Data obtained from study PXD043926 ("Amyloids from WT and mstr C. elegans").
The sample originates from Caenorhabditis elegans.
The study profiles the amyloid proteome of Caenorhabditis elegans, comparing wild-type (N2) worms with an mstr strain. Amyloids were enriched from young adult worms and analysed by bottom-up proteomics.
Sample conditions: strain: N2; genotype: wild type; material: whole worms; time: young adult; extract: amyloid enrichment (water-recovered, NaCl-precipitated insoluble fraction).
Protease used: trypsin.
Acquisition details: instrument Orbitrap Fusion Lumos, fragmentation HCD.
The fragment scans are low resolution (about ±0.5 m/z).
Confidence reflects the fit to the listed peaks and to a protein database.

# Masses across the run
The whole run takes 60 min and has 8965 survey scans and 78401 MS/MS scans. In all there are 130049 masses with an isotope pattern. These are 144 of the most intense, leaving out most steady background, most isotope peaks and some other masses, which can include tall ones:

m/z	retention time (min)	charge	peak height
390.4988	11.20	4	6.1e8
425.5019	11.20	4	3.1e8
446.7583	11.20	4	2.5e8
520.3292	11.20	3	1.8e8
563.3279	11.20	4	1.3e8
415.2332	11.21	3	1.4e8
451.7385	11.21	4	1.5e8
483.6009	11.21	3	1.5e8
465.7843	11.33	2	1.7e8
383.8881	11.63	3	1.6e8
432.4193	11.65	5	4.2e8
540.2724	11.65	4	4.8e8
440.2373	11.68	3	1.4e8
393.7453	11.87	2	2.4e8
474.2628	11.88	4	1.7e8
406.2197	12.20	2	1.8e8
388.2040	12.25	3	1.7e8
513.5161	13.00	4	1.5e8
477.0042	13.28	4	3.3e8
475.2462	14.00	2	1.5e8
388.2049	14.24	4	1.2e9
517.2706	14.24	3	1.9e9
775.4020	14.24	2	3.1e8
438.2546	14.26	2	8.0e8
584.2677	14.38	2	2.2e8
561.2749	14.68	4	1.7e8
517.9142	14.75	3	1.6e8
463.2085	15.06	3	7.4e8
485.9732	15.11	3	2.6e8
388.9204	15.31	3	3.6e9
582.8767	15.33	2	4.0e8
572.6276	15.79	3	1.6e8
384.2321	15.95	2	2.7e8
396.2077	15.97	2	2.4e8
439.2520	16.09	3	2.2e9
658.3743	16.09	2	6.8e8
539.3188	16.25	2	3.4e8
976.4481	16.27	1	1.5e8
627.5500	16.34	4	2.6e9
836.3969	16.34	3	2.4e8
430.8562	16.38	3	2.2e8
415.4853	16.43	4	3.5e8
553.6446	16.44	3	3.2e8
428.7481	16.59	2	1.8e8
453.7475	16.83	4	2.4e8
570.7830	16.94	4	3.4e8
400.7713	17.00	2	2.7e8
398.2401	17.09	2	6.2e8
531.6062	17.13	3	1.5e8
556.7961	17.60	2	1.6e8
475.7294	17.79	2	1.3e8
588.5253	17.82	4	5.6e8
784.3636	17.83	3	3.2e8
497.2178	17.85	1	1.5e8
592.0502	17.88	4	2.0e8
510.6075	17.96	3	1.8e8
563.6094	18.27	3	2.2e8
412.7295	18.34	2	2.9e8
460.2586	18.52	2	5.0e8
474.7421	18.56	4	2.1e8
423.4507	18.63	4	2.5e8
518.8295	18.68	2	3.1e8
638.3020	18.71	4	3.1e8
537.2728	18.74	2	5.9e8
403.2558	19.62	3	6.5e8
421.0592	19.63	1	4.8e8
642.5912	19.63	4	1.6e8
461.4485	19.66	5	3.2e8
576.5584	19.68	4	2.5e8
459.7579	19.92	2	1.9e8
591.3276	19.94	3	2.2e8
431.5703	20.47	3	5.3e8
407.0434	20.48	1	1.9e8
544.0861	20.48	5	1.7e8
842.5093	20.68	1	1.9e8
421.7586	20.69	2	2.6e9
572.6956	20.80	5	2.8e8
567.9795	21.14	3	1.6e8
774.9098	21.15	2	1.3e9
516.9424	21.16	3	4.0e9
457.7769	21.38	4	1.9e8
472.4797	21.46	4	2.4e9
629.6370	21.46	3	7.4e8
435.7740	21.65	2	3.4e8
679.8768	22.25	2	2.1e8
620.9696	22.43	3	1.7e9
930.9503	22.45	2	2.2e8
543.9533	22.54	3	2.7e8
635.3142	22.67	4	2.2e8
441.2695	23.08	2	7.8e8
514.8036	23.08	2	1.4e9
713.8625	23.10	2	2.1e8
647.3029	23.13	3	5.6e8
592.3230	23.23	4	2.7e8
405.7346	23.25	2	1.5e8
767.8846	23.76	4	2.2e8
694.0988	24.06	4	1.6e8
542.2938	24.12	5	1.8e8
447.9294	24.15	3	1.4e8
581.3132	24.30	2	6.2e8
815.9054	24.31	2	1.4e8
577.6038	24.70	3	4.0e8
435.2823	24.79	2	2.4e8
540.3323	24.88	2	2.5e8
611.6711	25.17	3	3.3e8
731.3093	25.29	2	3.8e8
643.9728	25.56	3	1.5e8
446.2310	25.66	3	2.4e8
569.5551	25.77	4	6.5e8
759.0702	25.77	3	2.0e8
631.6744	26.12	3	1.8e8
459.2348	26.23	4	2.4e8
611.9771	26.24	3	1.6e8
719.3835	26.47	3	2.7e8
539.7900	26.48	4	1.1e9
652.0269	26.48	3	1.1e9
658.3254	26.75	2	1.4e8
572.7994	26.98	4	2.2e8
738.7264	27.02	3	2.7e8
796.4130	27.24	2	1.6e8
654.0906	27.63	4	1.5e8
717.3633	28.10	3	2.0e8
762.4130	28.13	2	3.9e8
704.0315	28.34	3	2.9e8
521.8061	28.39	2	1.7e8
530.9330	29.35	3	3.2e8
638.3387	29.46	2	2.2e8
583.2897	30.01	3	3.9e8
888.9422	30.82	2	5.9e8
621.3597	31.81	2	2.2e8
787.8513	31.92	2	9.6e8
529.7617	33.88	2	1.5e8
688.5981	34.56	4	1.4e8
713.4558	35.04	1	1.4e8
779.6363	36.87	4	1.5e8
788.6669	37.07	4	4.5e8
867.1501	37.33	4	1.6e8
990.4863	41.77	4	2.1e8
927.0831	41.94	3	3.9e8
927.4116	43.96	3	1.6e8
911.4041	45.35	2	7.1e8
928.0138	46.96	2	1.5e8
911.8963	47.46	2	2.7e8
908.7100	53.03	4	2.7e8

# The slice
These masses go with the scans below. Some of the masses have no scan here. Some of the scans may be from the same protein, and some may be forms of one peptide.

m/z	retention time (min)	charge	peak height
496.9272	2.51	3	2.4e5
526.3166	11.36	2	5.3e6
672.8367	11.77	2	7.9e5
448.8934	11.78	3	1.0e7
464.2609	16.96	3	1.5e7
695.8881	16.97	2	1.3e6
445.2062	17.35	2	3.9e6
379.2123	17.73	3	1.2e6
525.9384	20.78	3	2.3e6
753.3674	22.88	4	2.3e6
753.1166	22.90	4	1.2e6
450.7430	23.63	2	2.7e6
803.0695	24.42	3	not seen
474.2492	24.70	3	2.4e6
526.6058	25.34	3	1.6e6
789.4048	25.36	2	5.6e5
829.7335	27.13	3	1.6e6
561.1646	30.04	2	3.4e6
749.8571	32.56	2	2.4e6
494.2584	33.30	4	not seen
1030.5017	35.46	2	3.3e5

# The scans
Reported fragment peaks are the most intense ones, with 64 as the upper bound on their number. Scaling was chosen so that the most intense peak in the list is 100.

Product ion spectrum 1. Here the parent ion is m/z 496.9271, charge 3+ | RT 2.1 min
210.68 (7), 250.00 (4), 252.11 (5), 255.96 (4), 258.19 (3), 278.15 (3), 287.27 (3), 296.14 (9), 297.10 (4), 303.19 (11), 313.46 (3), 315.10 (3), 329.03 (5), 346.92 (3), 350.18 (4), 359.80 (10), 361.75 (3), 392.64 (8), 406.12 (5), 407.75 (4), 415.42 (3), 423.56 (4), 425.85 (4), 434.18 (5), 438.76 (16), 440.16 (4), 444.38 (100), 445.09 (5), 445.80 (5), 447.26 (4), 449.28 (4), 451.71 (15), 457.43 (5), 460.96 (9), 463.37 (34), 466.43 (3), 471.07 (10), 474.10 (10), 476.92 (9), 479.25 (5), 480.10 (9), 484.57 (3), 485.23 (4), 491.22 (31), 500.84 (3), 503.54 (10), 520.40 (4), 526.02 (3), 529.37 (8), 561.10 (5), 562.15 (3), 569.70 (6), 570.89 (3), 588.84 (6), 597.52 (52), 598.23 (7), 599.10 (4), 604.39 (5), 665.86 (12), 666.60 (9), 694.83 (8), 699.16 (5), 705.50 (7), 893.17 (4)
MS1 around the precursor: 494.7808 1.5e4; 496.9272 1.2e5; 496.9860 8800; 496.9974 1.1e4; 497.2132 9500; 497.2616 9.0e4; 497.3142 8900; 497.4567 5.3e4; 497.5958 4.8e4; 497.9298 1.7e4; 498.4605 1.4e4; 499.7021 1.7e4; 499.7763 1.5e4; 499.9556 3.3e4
First choice: TGHGRFQTTAEKR
Match confidence: confident
Peaks accounted for: {"y2": 303.19, "y4": 503.54, "y5": 604.39, "y6": 705.50, "y10^2": 597.52, "y11^2": 665.86, "y11^3": 444.38, "y12^3": 463.37, "b3": 296.14, "b7^2 or y10-H2O^3": 392.64}

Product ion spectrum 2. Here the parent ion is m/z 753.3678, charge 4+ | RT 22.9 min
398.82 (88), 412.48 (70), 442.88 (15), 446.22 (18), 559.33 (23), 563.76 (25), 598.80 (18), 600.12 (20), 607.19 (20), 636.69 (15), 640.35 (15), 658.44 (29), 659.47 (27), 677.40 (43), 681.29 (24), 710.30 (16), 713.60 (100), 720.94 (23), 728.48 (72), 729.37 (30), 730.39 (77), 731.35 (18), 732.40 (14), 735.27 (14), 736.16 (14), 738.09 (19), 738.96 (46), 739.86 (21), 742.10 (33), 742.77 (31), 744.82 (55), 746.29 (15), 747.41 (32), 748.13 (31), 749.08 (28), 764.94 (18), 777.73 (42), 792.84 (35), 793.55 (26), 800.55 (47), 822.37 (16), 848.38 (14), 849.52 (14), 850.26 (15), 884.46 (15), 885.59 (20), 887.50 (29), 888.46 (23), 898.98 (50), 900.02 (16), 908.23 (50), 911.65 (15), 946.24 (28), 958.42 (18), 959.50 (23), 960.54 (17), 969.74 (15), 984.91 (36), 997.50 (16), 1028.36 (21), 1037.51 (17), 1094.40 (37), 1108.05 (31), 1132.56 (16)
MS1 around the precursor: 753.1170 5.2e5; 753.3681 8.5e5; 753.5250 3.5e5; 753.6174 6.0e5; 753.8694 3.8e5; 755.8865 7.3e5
First choice: LGRRPTDSASATPDEPYAWDSREYLR at M+1
Match confidence: fairly confident
Peaks accounted for: {"y6^2": 412.48, "y11^2": 728.48, "y12^2": 792.84, "y13^2": 850.26, "y14^2": 898.98, "y16^2": 984.91, "y19^3": 738.96, "b6": 681.29, "b7^2": 398.82, "b14^2": 713.60, "b15^2": 777.73, "b20^2": 1094.40, "b17^2 or b24^3": 908.23}

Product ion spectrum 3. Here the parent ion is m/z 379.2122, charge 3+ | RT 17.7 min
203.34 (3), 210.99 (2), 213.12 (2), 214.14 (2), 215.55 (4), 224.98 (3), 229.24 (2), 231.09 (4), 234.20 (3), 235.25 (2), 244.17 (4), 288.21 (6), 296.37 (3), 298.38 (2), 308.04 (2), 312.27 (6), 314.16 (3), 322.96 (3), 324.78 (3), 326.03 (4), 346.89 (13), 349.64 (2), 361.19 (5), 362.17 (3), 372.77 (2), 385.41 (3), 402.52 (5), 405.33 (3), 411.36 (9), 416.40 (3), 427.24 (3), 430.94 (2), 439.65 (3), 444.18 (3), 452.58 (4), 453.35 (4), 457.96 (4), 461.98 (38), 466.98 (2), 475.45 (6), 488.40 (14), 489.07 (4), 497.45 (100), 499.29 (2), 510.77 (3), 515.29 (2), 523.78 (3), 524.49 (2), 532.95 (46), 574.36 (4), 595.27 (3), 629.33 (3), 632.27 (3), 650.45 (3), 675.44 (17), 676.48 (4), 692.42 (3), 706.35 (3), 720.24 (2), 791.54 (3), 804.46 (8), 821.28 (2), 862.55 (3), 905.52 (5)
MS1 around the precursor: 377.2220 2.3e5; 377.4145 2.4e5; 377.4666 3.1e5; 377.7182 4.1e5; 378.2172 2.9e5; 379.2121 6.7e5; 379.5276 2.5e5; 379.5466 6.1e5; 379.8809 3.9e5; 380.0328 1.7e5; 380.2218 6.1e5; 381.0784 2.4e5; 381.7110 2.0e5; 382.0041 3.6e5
First choice: AAATETFRLR
Match confidence: confident
Peaks accounted for: {"y2": 288.21, "y6^2": 411.36, "y7^2": 461.98, "y8^2": 497.45, "y9^2": 532.95, "b3": 214.14, "y5-NH3": 675.44, "y8-H2O^2": 488.40, "y5^2 or b7^2": 346.89, "y5-NH3 isotope": 676.48}

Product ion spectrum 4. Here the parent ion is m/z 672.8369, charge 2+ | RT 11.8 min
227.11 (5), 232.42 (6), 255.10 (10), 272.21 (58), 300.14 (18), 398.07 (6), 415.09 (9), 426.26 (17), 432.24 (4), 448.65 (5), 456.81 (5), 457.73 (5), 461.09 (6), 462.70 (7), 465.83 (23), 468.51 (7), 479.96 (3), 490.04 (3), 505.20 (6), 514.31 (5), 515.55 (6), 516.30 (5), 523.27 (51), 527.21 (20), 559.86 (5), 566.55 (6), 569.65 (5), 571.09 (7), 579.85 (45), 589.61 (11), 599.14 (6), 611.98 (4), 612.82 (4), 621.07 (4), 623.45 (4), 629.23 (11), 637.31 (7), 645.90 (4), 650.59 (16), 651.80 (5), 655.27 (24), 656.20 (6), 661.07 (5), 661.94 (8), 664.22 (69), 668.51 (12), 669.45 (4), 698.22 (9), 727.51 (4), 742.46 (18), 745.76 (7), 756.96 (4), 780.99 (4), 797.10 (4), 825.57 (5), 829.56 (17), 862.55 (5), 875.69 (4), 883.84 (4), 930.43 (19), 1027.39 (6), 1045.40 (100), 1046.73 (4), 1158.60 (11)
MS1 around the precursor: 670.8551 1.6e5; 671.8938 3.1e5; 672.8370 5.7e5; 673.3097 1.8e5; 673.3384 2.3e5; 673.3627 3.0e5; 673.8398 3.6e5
First choice: WIDTSSKTGHGR
Match confidence: confident
Peaks accounted for: {"y4": 426.26, "y5": 527.21, "y6": 655.27, "y7": 742.46, "y8": 829.56, "y9": 930.43, "y9^2": 465.83, "y10": 1045.40, "y10^2": 523.27, "y11": 1158.60, "y11^2": 579.85, "b2": 300.14, "b3": 415.09, "b4": 516.30, "y6-H2O": 637.31, "y10-H2O": 1027.39, "a2": 272.21, "p-H2O^2": 664.22, "y6 isotope": 656.20}

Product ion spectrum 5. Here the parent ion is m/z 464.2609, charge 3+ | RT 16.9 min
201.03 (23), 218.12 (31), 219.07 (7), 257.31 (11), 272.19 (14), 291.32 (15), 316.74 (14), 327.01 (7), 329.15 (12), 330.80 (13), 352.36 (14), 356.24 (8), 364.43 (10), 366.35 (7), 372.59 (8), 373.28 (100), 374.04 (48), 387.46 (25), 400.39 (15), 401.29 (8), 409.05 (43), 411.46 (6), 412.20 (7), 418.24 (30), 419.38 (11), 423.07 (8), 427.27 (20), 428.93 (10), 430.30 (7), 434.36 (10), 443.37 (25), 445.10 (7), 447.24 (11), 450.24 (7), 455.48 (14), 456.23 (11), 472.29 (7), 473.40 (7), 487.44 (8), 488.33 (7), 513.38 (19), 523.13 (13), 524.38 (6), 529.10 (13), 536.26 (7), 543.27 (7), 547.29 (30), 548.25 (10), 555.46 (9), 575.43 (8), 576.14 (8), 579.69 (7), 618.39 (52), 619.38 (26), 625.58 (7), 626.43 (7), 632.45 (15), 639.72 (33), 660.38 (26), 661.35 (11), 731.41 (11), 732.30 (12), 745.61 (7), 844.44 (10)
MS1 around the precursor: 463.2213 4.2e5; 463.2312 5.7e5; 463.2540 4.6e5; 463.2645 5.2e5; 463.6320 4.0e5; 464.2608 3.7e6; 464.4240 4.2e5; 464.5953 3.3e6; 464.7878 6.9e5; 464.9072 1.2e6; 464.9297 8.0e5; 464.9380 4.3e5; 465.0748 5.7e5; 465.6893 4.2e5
First choice: LKRDFLAEAEAK
Match confidence: confident
Peaks accounted for: {"y2": 218.12, "y4": 418.24, "y5": 547.29, "y6": 618.39, "y7": 731.41, "y7^2": 366.35, "y10^2": 575.43, "y11^2": 639.72, "b4": 513.38, "b4^2": 257.31, "b5": 660.38, "b5^2": 330.80, "b6^2": 387.46, "b7": 844.44, "b8^2": 487.44, "b9^2": 523.13, "y3-H2O": 329.15, "a5": 632.45, "y4 isotope": 419.38, "y5 isotope": 548.25, "y6 isotope": 619.38, "b5 isotope": 661.35}

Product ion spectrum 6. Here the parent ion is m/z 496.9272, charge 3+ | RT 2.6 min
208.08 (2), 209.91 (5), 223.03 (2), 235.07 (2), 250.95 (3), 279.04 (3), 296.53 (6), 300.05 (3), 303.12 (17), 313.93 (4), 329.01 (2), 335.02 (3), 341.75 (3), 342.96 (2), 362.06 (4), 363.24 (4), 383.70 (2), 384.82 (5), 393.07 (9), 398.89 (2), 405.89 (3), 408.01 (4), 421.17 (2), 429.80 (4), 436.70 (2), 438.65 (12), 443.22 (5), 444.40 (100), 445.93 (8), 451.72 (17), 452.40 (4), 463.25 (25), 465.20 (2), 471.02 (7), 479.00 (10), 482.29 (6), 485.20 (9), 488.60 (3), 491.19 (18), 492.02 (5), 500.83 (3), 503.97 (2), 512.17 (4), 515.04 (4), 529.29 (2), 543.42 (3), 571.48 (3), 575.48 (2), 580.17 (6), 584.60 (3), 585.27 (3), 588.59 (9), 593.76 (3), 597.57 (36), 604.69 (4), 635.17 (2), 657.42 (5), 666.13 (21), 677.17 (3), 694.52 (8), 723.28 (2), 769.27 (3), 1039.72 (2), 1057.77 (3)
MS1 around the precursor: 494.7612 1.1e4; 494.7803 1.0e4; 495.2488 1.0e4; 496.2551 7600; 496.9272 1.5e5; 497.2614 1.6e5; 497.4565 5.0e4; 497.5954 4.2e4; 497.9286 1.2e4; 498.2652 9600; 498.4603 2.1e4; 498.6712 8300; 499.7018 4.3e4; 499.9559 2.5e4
The same precursor as scan 1. Recurring here: scan 1's y2, y10^2, y11^2, y11^3 and y12^3.
First choice: TGHGRFQTTAEKR
Match confidence: confident
Peaks accounted for: {"y2": 303.12, "y10^2": 597.57, "y11^2": 666.13, "y11^3": 444.40, "y12^2": 694.52, "y12^3": 463.25, "b8^2": 443.22, "b11^2": 593.76, "y10-H2O^2": 588.59}

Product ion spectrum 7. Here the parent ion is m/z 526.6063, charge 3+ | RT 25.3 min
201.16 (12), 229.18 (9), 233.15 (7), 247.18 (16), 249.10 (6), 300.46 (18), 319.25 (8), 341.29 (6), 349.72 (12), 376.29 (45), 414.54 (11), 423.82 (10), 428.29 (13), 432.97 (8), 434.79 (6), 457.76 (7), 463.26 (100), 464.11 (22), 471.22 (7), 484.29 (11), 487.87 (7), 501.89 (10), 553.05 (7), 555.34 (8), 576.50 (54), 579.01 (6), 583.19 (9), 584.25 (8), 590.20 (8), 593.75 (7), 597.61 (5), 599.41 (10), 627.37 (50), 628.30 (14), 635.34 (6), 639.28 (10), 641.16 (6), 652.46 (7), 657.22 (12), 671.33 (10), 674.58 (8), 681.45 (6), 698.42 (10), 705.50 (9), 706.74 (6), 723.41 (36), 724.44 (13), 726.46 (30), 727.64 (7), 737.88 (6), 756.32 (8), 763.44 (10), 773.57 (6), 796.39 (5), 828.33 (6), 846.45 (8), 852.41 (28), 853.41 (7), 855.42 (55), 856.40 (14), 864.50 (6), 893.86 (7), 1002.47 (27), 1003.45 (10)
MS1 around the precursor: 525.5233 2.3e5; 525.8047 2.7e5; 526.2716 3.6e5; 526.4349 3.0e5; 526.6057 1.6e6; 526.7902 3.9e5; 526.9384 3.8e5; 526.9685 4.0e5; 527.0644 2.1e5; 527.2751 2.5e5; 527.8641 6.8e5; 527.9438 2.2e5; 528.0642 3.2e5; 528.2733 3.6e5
First choice: GGRAEGVVEFLSGGSR
Match confidence: confident
Peaks accounted for: {"y3": 319.25, "y4": 376.29, "y5": 463.26, "y6": 576.50, "y7": 723.41, "y8": 852.41, "b5": 471.22, "b7": 627.37, "b8": 726.46, "b9": 855.42, "b9^2": 428.29, "b10": 1002.47, "b10^2": 501.89, "y7-H2O": 705.50, "y5 isotope": 464.11, "b7 isotope": 628.30, "y7 isotope": 724.44, "b8 isotope": 727.64, "y8 isotope": 853.41, "b9 isotope": 856.40, "b10 isotope": 1003.45}

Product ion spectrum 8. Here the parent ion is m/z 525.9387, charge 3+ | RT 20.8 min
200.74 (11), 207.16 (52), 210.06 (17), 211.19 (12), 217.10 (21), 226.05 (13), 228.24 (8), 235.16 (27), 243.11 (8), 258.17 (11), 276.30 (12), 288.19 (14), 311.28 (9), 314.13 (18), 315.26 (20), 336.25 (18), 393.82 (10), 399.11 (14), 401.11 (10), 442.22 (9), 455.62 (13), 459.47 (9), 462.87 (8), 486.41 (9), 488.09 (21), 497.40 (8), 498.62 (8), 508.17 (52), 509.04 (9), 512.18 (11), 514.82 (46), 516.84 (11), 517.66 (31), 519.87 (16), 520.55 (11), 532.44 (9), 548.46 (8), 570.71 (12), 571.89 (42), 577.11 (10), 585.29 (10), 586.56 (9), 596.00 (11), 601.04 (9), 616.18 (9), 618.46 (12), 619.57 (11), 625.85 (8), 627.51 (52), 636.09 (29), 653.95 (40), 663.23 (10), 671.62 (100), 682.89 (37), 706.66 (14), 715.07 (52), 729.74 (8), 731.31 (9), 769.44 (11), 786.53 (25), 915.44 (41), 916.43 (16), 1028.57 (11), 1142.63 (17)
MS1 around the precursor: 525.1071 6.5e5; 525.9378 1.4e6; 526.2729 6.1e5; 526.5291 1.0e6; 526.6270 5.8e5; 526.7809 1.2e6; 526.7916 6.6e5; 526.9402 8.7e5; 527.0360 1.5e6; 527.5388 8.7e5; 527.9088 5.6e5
First choice: FSAQNIEDGPKIEK
Match confidence: confident
Peaks accounted for: {"y2": 276.30, "y4": 517.66, "y7": 786.53, "y7^2": 393.82, "y8": 915.44, "y9": 1028.57, "y9^2": 514.82, "y10": 1142.63, "y10^2": 571.89, "y11^2": 636.09, "y13^2": 715.07, "b2": 235.16, "b5": 548.46, "y2-H2O": 258.17, "b2-H2O": 217.10, "b3-H2O": 288.19, "a2": 207.16, "y6 or y12^2": 671.62, "y8 isotope": 916.43}

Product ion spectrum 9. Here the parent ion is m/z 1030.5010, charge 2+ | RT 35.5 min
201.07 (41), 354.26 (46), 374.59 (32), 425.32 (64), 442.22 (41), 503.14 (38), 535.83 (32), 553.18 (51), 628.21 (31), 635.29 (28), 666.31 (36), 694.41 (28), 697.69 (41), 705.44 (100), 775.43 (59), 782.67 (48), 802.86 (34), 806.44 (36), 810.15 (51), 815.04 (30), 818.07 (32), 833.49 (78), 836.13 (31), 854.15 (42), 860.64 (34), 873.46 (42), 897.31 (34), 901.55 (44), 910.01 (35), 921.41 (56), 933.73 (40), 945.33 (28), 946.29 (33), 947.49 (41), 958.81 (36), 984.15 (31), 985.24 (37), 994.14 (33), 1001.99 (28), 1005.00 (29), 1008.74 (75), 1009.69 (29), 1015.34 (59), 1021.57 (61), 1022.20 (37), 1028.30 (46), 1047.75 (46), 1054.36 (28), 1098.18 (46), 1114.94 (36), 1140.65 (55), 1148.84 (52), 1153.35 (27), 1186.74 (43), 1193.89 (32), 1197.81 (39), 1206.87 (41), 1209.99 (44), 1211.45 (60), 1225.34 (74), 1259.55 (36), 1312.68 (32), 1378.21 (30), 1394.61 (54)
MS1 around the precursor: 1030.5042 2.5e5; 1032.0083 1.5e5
First choice: (pyro)-QLEAQLTDMTLKSDEQAR
Match confidence: fairly confident
Peaks accounted for: {"y6": 705.44, "y7": 833.49, "y9": 1047.75, "y12": 1394.61, "y15^2": 854.15, "b3": 354.26, "b4": 425.32, "b6": 666.31, "p-H2O^2": 1021.57}

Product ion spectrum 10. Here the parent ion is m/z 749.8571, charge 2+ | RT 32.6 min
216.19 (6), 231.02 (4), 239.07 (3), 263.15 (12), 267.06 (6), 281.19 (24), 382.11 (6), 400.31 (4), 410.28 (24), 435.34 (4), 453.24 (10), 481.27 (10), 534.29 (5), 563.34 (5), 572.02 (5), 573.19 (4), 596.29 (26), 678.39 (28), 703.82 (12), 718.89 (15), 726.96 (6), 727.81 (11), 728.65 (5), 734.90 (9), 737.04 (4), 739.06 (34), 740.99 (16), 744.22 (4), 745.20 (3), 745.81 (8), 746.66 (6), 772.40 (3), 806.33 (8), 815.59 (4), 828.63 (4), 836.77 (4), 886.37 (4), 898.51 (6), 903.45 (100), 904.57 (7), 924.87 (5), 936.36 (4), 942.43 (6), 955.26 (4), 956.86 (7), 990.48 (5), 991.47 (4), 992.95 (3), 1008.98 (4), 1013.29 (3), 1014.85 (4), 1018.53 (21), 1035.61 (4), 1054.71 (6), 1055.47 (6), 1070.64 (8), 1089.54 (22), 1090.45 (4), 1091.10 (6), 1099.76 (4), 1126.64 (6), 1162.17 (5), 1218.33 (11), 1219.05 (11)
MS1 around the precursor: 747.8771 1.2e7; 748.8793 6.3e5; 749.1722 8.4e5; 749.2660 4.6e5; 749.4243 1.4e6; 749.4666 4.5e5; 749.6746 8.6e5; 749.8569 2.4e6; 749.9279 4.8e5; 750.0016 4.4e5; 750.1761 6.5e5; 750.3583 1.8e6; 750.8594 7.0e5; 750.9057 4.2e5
First choice: (ac)-THEADPGWQFLR
Match confidence: confident
Peaks accounted for: {"y3": 435.34, "y4": 563.34, "y6": 806.33, "y7": 903.45, "y8": 1018.53, "y9": 1089.54, "y11^2": 678.39, "b2": 281.19, "b3": 410.28, "b4": 481.27, "b5": 596.29, "b8": 936.36, "b2-H2O": 263.15, "a3": 382.11, "a4": 453.24, "p-H2O^2": 740.99, "y7 isotope": 904.57, "y9 isotope": 1090.45}

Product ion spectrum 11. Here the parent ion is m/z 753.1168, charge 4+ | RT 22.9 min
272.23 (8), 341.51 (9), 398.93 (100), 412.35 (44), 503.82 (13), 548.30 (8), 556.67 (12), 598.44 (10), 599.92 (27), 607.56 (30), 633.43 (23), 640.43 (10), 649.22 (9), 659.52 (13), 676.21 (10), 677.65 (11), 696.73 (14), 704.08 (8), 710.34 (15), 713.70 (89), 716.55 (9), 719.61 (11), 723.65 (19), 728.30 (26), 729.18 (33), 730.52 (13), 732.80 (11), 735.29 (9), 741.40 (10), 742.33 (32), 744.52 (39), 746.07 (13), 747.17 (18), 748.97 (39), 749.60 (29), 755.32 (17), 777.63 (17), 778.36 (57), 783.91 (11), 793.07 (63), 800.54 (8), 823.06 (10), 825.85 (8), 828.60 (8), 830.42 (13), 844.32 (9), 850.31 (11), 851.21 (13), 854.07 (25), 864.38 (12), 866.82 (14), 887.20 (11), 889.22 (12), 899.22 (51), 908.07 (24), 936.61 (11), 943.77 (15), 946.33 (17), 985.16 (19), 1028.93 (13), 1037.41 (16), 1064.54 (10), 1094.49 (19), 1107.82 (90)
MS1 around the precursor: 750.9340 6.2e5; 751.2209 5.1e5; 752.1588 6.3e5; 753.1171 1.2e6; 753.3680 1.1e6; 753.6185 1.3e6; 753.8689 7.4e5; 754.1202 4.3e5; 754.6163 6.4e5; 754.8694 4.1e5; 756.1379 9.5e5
First choice: LGRRPTDSASATPDEPYAWDSREYLR
Match confidence: confident
Peaks accounted for: {"y6^2": 412.35, "y12^2": 793.07, "y13^2": 850.31, "y14^2": 899.22, "y16^2": 985.16, "y19^2": 1107.82, "b7^2": 398.93, "b12^2": 607.56, "b14^2": 713.70, "b17^2": 908.07, "b18^2": 943.77, "b15^2 or b7-H2O": 778.36, "b11-H2O or b20^2": 1094.49, "p-H2O^4": 748.97}

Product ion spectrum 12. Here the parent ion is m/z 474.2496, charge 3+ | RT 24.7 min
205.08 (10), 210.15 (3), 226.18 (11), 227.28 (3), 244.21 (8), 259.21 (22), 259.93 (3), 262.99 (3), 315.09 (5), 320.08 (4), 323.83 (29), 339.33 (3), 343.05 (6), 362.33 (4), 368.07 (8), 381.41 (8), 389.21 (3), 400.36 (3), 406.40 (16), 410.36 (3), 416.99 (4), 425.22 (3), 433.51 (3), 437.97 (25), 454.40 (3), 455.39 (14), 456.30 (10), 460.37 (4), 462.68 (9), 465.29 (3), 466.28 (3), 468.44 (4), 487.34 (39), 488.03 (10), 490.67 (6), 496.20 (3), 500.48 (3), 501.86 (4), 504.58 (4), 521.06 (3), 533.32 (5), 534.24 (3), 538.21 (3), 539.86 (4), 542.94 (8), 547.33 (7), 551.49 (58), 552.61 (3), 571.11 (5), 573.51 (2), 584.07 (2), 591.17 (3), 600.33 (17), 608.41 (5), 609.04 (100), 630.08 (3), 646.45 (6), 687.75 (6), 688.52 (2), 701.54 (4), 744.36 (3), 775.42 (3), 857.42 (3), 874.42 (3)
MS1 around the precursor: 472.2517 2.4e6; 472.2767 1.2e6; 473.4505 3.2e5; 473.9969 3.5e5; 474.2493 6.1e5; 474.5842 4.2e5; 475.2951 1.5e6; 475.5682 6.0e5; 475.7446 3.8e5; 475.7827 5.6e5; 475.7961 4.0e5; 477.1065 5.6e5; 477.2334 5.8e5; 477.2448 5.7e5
First choice: GFDKVLDEWRR
Match confidence: confident
Peaks accounted for: {"y3^2": 259.21, "y4": 646.45, "y4^2": 323.83, "y5^2": 381.41, "y6": 874.42, "y6^2": 437.97, "y7^2": 487.34, "y8^2": 551.49, "y9^2": 609.04, "y9^3": 406.40, "y10^3": 455.39, "b2": 205.08, "b3": 320.08, "b5": 547.33, "b7": 775.42}

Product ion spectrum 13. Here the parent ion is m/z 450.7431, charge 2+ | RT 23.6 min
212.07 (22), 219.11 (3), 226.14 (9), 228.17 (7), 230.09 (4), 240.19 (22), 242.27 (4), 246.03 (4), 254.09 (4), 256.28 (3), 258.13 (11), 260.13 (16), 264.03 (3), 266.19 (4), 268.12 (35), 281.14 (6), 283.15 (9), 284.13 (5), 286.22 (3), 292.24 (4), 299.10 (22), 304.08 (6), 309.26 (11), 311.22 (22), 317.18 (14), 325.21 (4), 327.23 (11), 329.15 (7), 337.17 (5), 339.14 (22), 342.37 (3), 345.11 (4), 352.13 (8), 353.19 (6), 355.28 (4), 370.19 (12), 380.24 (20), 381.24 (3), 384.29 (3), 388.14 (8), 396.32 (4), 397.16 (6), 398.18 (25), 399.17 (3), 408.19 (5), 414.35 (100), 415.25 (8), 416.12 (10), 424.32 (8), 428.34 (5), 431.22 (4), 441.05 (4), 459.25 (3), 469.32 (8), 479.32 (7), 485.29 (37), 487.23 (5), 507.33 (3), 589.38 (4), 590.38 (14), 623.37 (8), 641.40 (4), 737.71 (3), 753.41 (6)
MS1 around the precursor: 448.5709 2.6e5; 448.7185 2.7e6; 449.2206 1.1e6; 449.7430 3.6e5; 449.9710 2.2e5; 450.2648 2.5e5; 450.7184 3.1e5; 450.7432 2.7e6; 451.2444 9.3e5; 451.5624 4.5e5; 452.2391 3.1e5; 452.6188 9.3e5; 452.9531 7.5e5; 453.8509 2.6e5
First choice: unidentified

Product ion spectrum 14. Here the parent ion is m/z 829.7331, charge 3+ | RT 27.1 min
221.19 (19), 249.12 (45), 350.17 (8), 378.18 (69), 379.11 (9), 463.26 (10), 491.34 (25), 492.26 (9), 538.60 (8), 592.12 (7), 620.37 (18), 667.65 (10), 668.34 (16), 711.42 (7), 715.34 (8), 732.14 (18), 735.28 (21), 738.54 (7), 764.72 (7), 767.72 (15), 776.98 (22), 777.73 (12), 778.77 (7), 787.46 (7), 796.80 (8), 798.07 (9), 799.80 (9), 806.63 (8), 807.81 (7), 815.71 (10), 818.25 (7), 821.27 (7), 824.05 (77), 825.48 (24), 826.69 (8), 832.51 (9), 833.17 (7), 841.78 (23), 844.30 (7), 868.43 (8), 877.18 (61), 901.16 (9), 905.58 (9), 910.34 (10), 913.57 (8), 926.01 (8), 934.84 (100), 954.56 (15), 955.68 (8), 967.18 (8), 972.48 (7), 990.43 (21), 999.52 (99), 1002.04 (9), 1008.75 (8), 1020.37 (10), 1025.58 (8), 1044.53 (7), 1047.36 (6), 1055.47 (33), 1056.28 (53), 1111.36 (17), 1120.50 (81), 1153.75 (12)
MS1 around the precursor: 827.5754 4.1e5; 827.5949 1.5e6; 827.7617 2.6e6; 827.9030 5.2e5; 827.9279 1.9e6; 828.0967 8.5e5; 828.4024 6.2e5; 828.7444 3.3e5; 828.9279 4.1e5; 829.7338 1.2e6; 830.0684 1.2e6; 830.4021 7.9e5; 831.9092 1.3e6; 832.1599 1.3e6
First choice: QRPREEQ(deam)AELEEGKEGELAC(cam)K
Match confidence: tentative
Competing matches: Q(deam)RPREEQAELEEGKEGELAC(cam)K [doubtful]; QRPREEQAELEEGKEGELAC(cam)K at M+1 [doubtful]; QRPR(cit)EEQAELEEGKEGELAC(cam)K [doubtful]
Peaks accounted for under the best match: {"y3": 378.18, "y4": 491.34, "y5": 620.37, "y7": 806.63, "y10": 1120.50, "y19^3": 735.28, "b7^2": 463.26, "b13^2": 777.73, "b14^2": 841.78, "b16^2": 934.84, "b18^2": 1055.47, "y18-H2O^2": 1044.53, "b14-H2O^2": 832.51, "p-H2O^3": 824.05, "y3 isotope": 379.11, "y4 isotope": 492.26}

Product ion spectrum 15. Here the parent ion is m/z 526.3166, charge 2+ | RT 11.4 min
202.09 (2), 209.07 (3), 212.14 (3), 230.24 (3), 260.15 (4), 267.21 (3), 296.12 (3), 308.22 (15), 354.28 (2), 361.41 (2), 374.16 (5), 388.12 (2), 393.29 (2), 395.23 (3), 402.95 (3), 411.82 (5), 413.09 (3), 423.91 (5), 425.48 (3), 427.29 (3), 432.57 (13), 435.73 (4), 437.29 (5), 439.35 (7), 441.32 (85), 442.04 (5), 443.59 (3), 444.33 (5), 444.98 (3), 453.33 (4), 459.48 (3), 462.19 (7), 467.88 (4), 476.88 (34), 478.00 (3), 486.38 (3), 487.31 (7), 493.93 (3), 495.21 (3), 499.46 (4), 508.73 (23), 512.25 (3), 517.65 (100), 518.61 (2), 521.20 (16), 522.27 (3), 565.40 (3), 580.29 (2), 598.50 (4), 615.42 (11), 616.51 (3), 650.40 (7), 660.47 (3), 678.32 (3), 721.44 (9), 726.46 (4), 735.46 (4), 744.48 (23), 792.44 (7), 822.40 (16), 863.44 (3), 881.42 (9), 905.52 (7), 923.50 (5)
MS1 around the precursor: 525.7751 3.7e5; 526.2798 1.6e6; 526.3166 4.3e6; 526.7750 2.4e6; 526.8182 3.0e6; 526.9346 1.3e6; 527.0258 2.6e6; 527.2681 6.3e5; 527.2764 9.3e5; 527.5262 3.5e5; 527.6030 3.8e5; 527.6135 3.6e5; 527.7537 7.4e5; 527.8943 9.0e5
First choice: VAHEKINLK
Match confidence: confident
Peaks accounted for: {"y2": 260.15, "y3": 374.16, "y4": 487.31, "y5": 615.42, "y6": 744.48, "y7": 881.42, "y7^2": 441.32, "y8^2": 476.88, "b4": 437.29, "b5": 565.40, "b6": 678.32, "b7": 792.44, "b8": 905.52, "y6-H2O": 726.46, "b6-H2O": 660.47, "a6": 650.40, "b3 or y5^2": 308.22, "p-H2O^2": 517.65, "y5 isotope": 616.51}

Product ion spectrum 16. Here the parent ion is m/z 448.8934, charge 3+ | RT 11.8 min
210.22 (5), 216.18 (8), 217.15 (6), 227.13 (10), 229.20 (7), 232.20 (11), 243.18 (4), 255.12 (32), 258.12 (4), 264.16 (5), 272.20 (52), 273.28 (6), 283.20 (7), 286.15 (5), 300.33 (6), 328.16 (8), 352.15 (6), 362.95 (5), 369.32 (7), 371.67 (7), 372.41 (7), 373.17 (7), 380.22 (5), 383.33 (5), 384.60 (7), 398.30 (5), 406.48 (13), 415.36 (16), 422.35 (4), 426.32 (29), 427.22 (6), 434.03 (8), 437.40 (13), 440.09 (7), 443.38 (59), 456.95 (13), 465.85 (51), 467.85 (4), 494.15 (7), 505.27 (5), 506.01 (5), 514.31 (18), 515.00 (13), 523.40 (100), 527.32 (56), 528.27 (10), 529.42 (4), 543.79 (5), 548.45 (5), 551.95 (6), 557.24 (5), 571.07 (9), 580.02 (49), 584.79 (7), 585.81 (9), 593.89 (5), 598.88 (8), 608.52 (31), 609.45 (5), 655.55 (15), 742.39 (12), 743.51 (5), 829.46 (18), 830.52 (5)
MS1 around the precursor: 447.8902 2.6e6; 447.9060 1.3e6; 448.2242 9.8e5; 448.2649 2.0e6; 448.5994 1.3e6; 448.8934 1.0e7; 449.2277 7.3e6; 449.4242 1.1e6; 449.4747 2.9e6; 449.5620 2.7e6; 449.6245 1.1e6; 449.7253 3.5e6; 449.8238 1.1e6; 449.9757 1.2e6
Same neutral mass as scan 4, at another charge and at about the same time. The peaks in common include that scan's y4, y5, y6, y7, y8, y9^2, y10^2 and y11^2.
First choice: WIDTSSKTGHGR
Match confidence: confident
Peaks accounted for: {"y2": 232.20, "y3": 369.32, "y4": 426.32, "y5": 527.32, "y6": 655.55, "y7": 742.39, "y8": 829.46, "y9^2": 465.85, "y10^2": 523.40, "y11^2": 580.02, "b2": 300.33, "b11^2": 585.81, "y8-H2O^2": 406.48, "y9-H2O^2": 456.95, "y10-H2O^2": 514.31, "y11-H2O^2": 571.07, "a2": 272.20, "y8^2 or b3": 415.36, "y4 isotope": 427.22, "y5 isotope": 528.27, "y7 isotope": 743.51, "y8 isotope": 830.52}

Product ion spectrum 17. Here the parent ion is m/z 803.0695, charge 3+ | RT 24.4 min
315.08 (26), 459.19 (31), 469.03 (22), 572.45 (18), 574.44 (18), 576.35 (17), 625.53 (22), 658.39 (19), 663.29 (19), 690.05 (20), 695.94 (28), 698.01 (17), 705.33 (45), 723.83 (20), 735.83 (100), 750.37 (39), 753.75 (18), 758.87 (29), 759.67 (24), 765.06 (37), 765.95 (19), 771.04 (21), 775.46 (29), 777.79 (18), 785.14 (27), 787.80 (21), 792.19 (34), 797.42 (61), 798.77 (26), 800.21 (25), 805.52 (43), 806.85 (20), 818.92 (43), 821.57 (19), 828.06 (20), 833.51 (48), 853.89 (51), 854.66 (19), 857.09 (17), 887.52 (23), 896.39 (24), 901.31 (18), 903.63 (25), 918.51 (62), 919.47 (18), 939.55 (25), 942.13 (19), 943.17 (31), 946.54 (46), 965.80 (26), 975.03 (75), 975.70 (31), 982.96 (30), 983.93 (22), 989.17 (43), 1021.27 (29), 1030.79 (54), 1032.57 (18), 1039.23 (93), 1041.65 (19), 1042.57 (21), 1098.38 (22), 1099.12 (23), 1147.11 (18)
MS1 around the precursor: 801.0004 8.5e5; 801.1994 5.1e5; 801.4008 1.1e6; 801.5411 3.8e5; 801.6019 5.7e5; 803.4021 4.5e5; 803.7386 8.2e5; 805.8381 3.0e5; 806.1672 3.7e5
Relative to scan 9, the neutral mass is about 347.20 Da heavier. The peaks in common include scan 9's y6, y7 and y15^2.
First choice: MAKQLEAQLTDMTLKSDEQAR
Match confidence: fairly confident
Peaks accounted for: {"y6": 705.33, "y7": 833.51, "y8": 946.54, "y12^2": 698.01, "y15^2": 853.89, "y16^2": 918.51, "y17^2": 975.03, "y18^2": 1039.23, "y19^3": 735.83, "b4": 459.19, "b5": 572.45, "b14^2": 787.80, "p-H2O^3": 797.42}

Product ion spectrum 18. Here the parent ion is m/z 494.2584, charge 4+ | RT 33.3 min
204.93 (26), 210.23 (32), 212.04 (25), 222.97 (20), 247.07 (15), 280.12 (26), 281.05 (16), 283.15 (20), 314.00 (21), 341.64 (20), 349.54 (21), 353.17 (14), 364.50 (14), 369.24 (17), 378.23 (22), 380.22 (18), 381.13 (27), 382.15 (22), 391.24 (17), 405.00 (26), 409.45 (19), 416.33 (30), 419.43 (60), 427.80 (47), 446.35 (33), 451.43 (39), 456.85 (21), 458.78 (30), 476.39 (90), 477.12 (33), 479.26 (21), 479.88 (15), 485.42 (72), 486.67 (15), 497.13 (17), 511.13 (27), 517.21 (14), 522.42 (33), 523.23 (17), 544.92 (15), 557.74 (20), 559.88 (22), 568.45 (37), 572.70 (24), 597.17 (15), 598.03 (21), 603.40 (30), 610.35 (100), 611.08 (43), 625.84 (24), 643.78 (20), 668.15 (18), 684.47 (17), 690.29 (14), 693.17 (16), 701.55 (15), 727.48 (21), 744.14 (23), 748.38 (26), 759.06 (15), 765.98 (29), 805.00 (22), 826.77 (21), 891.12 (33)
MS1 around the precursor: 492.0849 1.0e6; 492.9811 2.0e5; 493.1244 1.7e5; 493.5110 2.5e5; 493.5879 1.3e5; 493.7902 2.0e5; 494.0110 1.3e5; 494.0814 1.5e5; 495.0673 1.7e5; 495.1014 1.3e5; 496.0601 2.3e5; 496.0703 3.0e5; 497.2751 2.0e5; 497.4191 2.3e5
First choice: unassigned

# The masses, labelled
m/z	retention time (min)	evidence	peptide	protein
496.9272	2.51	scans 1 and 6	TGHGRFQTTAEKR	rpl-3
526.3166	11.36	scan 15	VAHEKINLK	rpl-3
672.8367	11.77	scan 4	WIDTSSKTGHGR	rpl-3
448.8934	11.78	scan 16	WIDTSSKTGHGR	rpl-3
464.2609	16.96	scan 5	LKRDFLAEAEAK	rpl-3
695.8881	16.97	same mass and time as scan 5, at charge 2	LKRDFLAEAEAK	rpl-3
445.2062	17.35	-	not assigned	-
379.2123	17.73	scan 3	AAATETFRLR	myo-5
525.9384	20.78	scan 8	FSAQNIEDGPKIEK	tsn-1
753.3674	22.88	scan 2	LGRRPTDSASATPDEPYAWDSREYLR at M+1	tsn-1
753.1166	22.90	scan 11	LGRRPTDSASATPDEPYAWDSREYLR	tsn-1
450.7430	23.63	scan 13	not assigned	-
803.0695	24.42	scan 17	MAKQLEAQLTDMTLKSDEQAR	myo-5
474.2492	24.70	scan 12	GFDKVLDEWRR	myo-5
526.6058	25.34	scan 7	GGRAEGVVEFLSGGSR	tsn-1
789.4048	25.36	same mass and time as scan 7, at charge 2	GGRAEGVVEFLSGGSR	tsn-1
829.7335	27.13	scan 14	QRPREEQ(deam)AELEEGKEGELAC(cam)K (modification uncertain)	myo-5
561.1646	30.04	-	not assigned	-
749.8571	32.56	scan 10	(ac)-THEADPGWQFLR	myo-5
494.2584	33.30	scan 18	not assigned	-
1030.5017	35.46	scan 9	(pyro)-QLEAQLTDMTLKSDEQAR	myo-5

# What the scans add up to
- Scans 1, 4, 5, 6, 15 and 16: 4 peptides of Large ribosomal subunit protein uL3 (rpl-3, P50880). These scans cover residues 355-383 and 389-400 of its 401 residues.
- Scans 2, 7, 8 and 11: 3 peptides of Staphylococcal nuclease domain-containing protein 1 (tsn-1, Q19328). These scans cover residues 63-88, 523-538 and 707-720 of its 914 residues.
- Scans 3, 9, 10, 12, 14 and 17: 6 peptides of MYOsin heavy chain structural genes (myo-5, Q21000). These scans cover residues 2-13, 364-384, 1258-1278, 1458-1468 and 1486-1495 of its 1974 residues.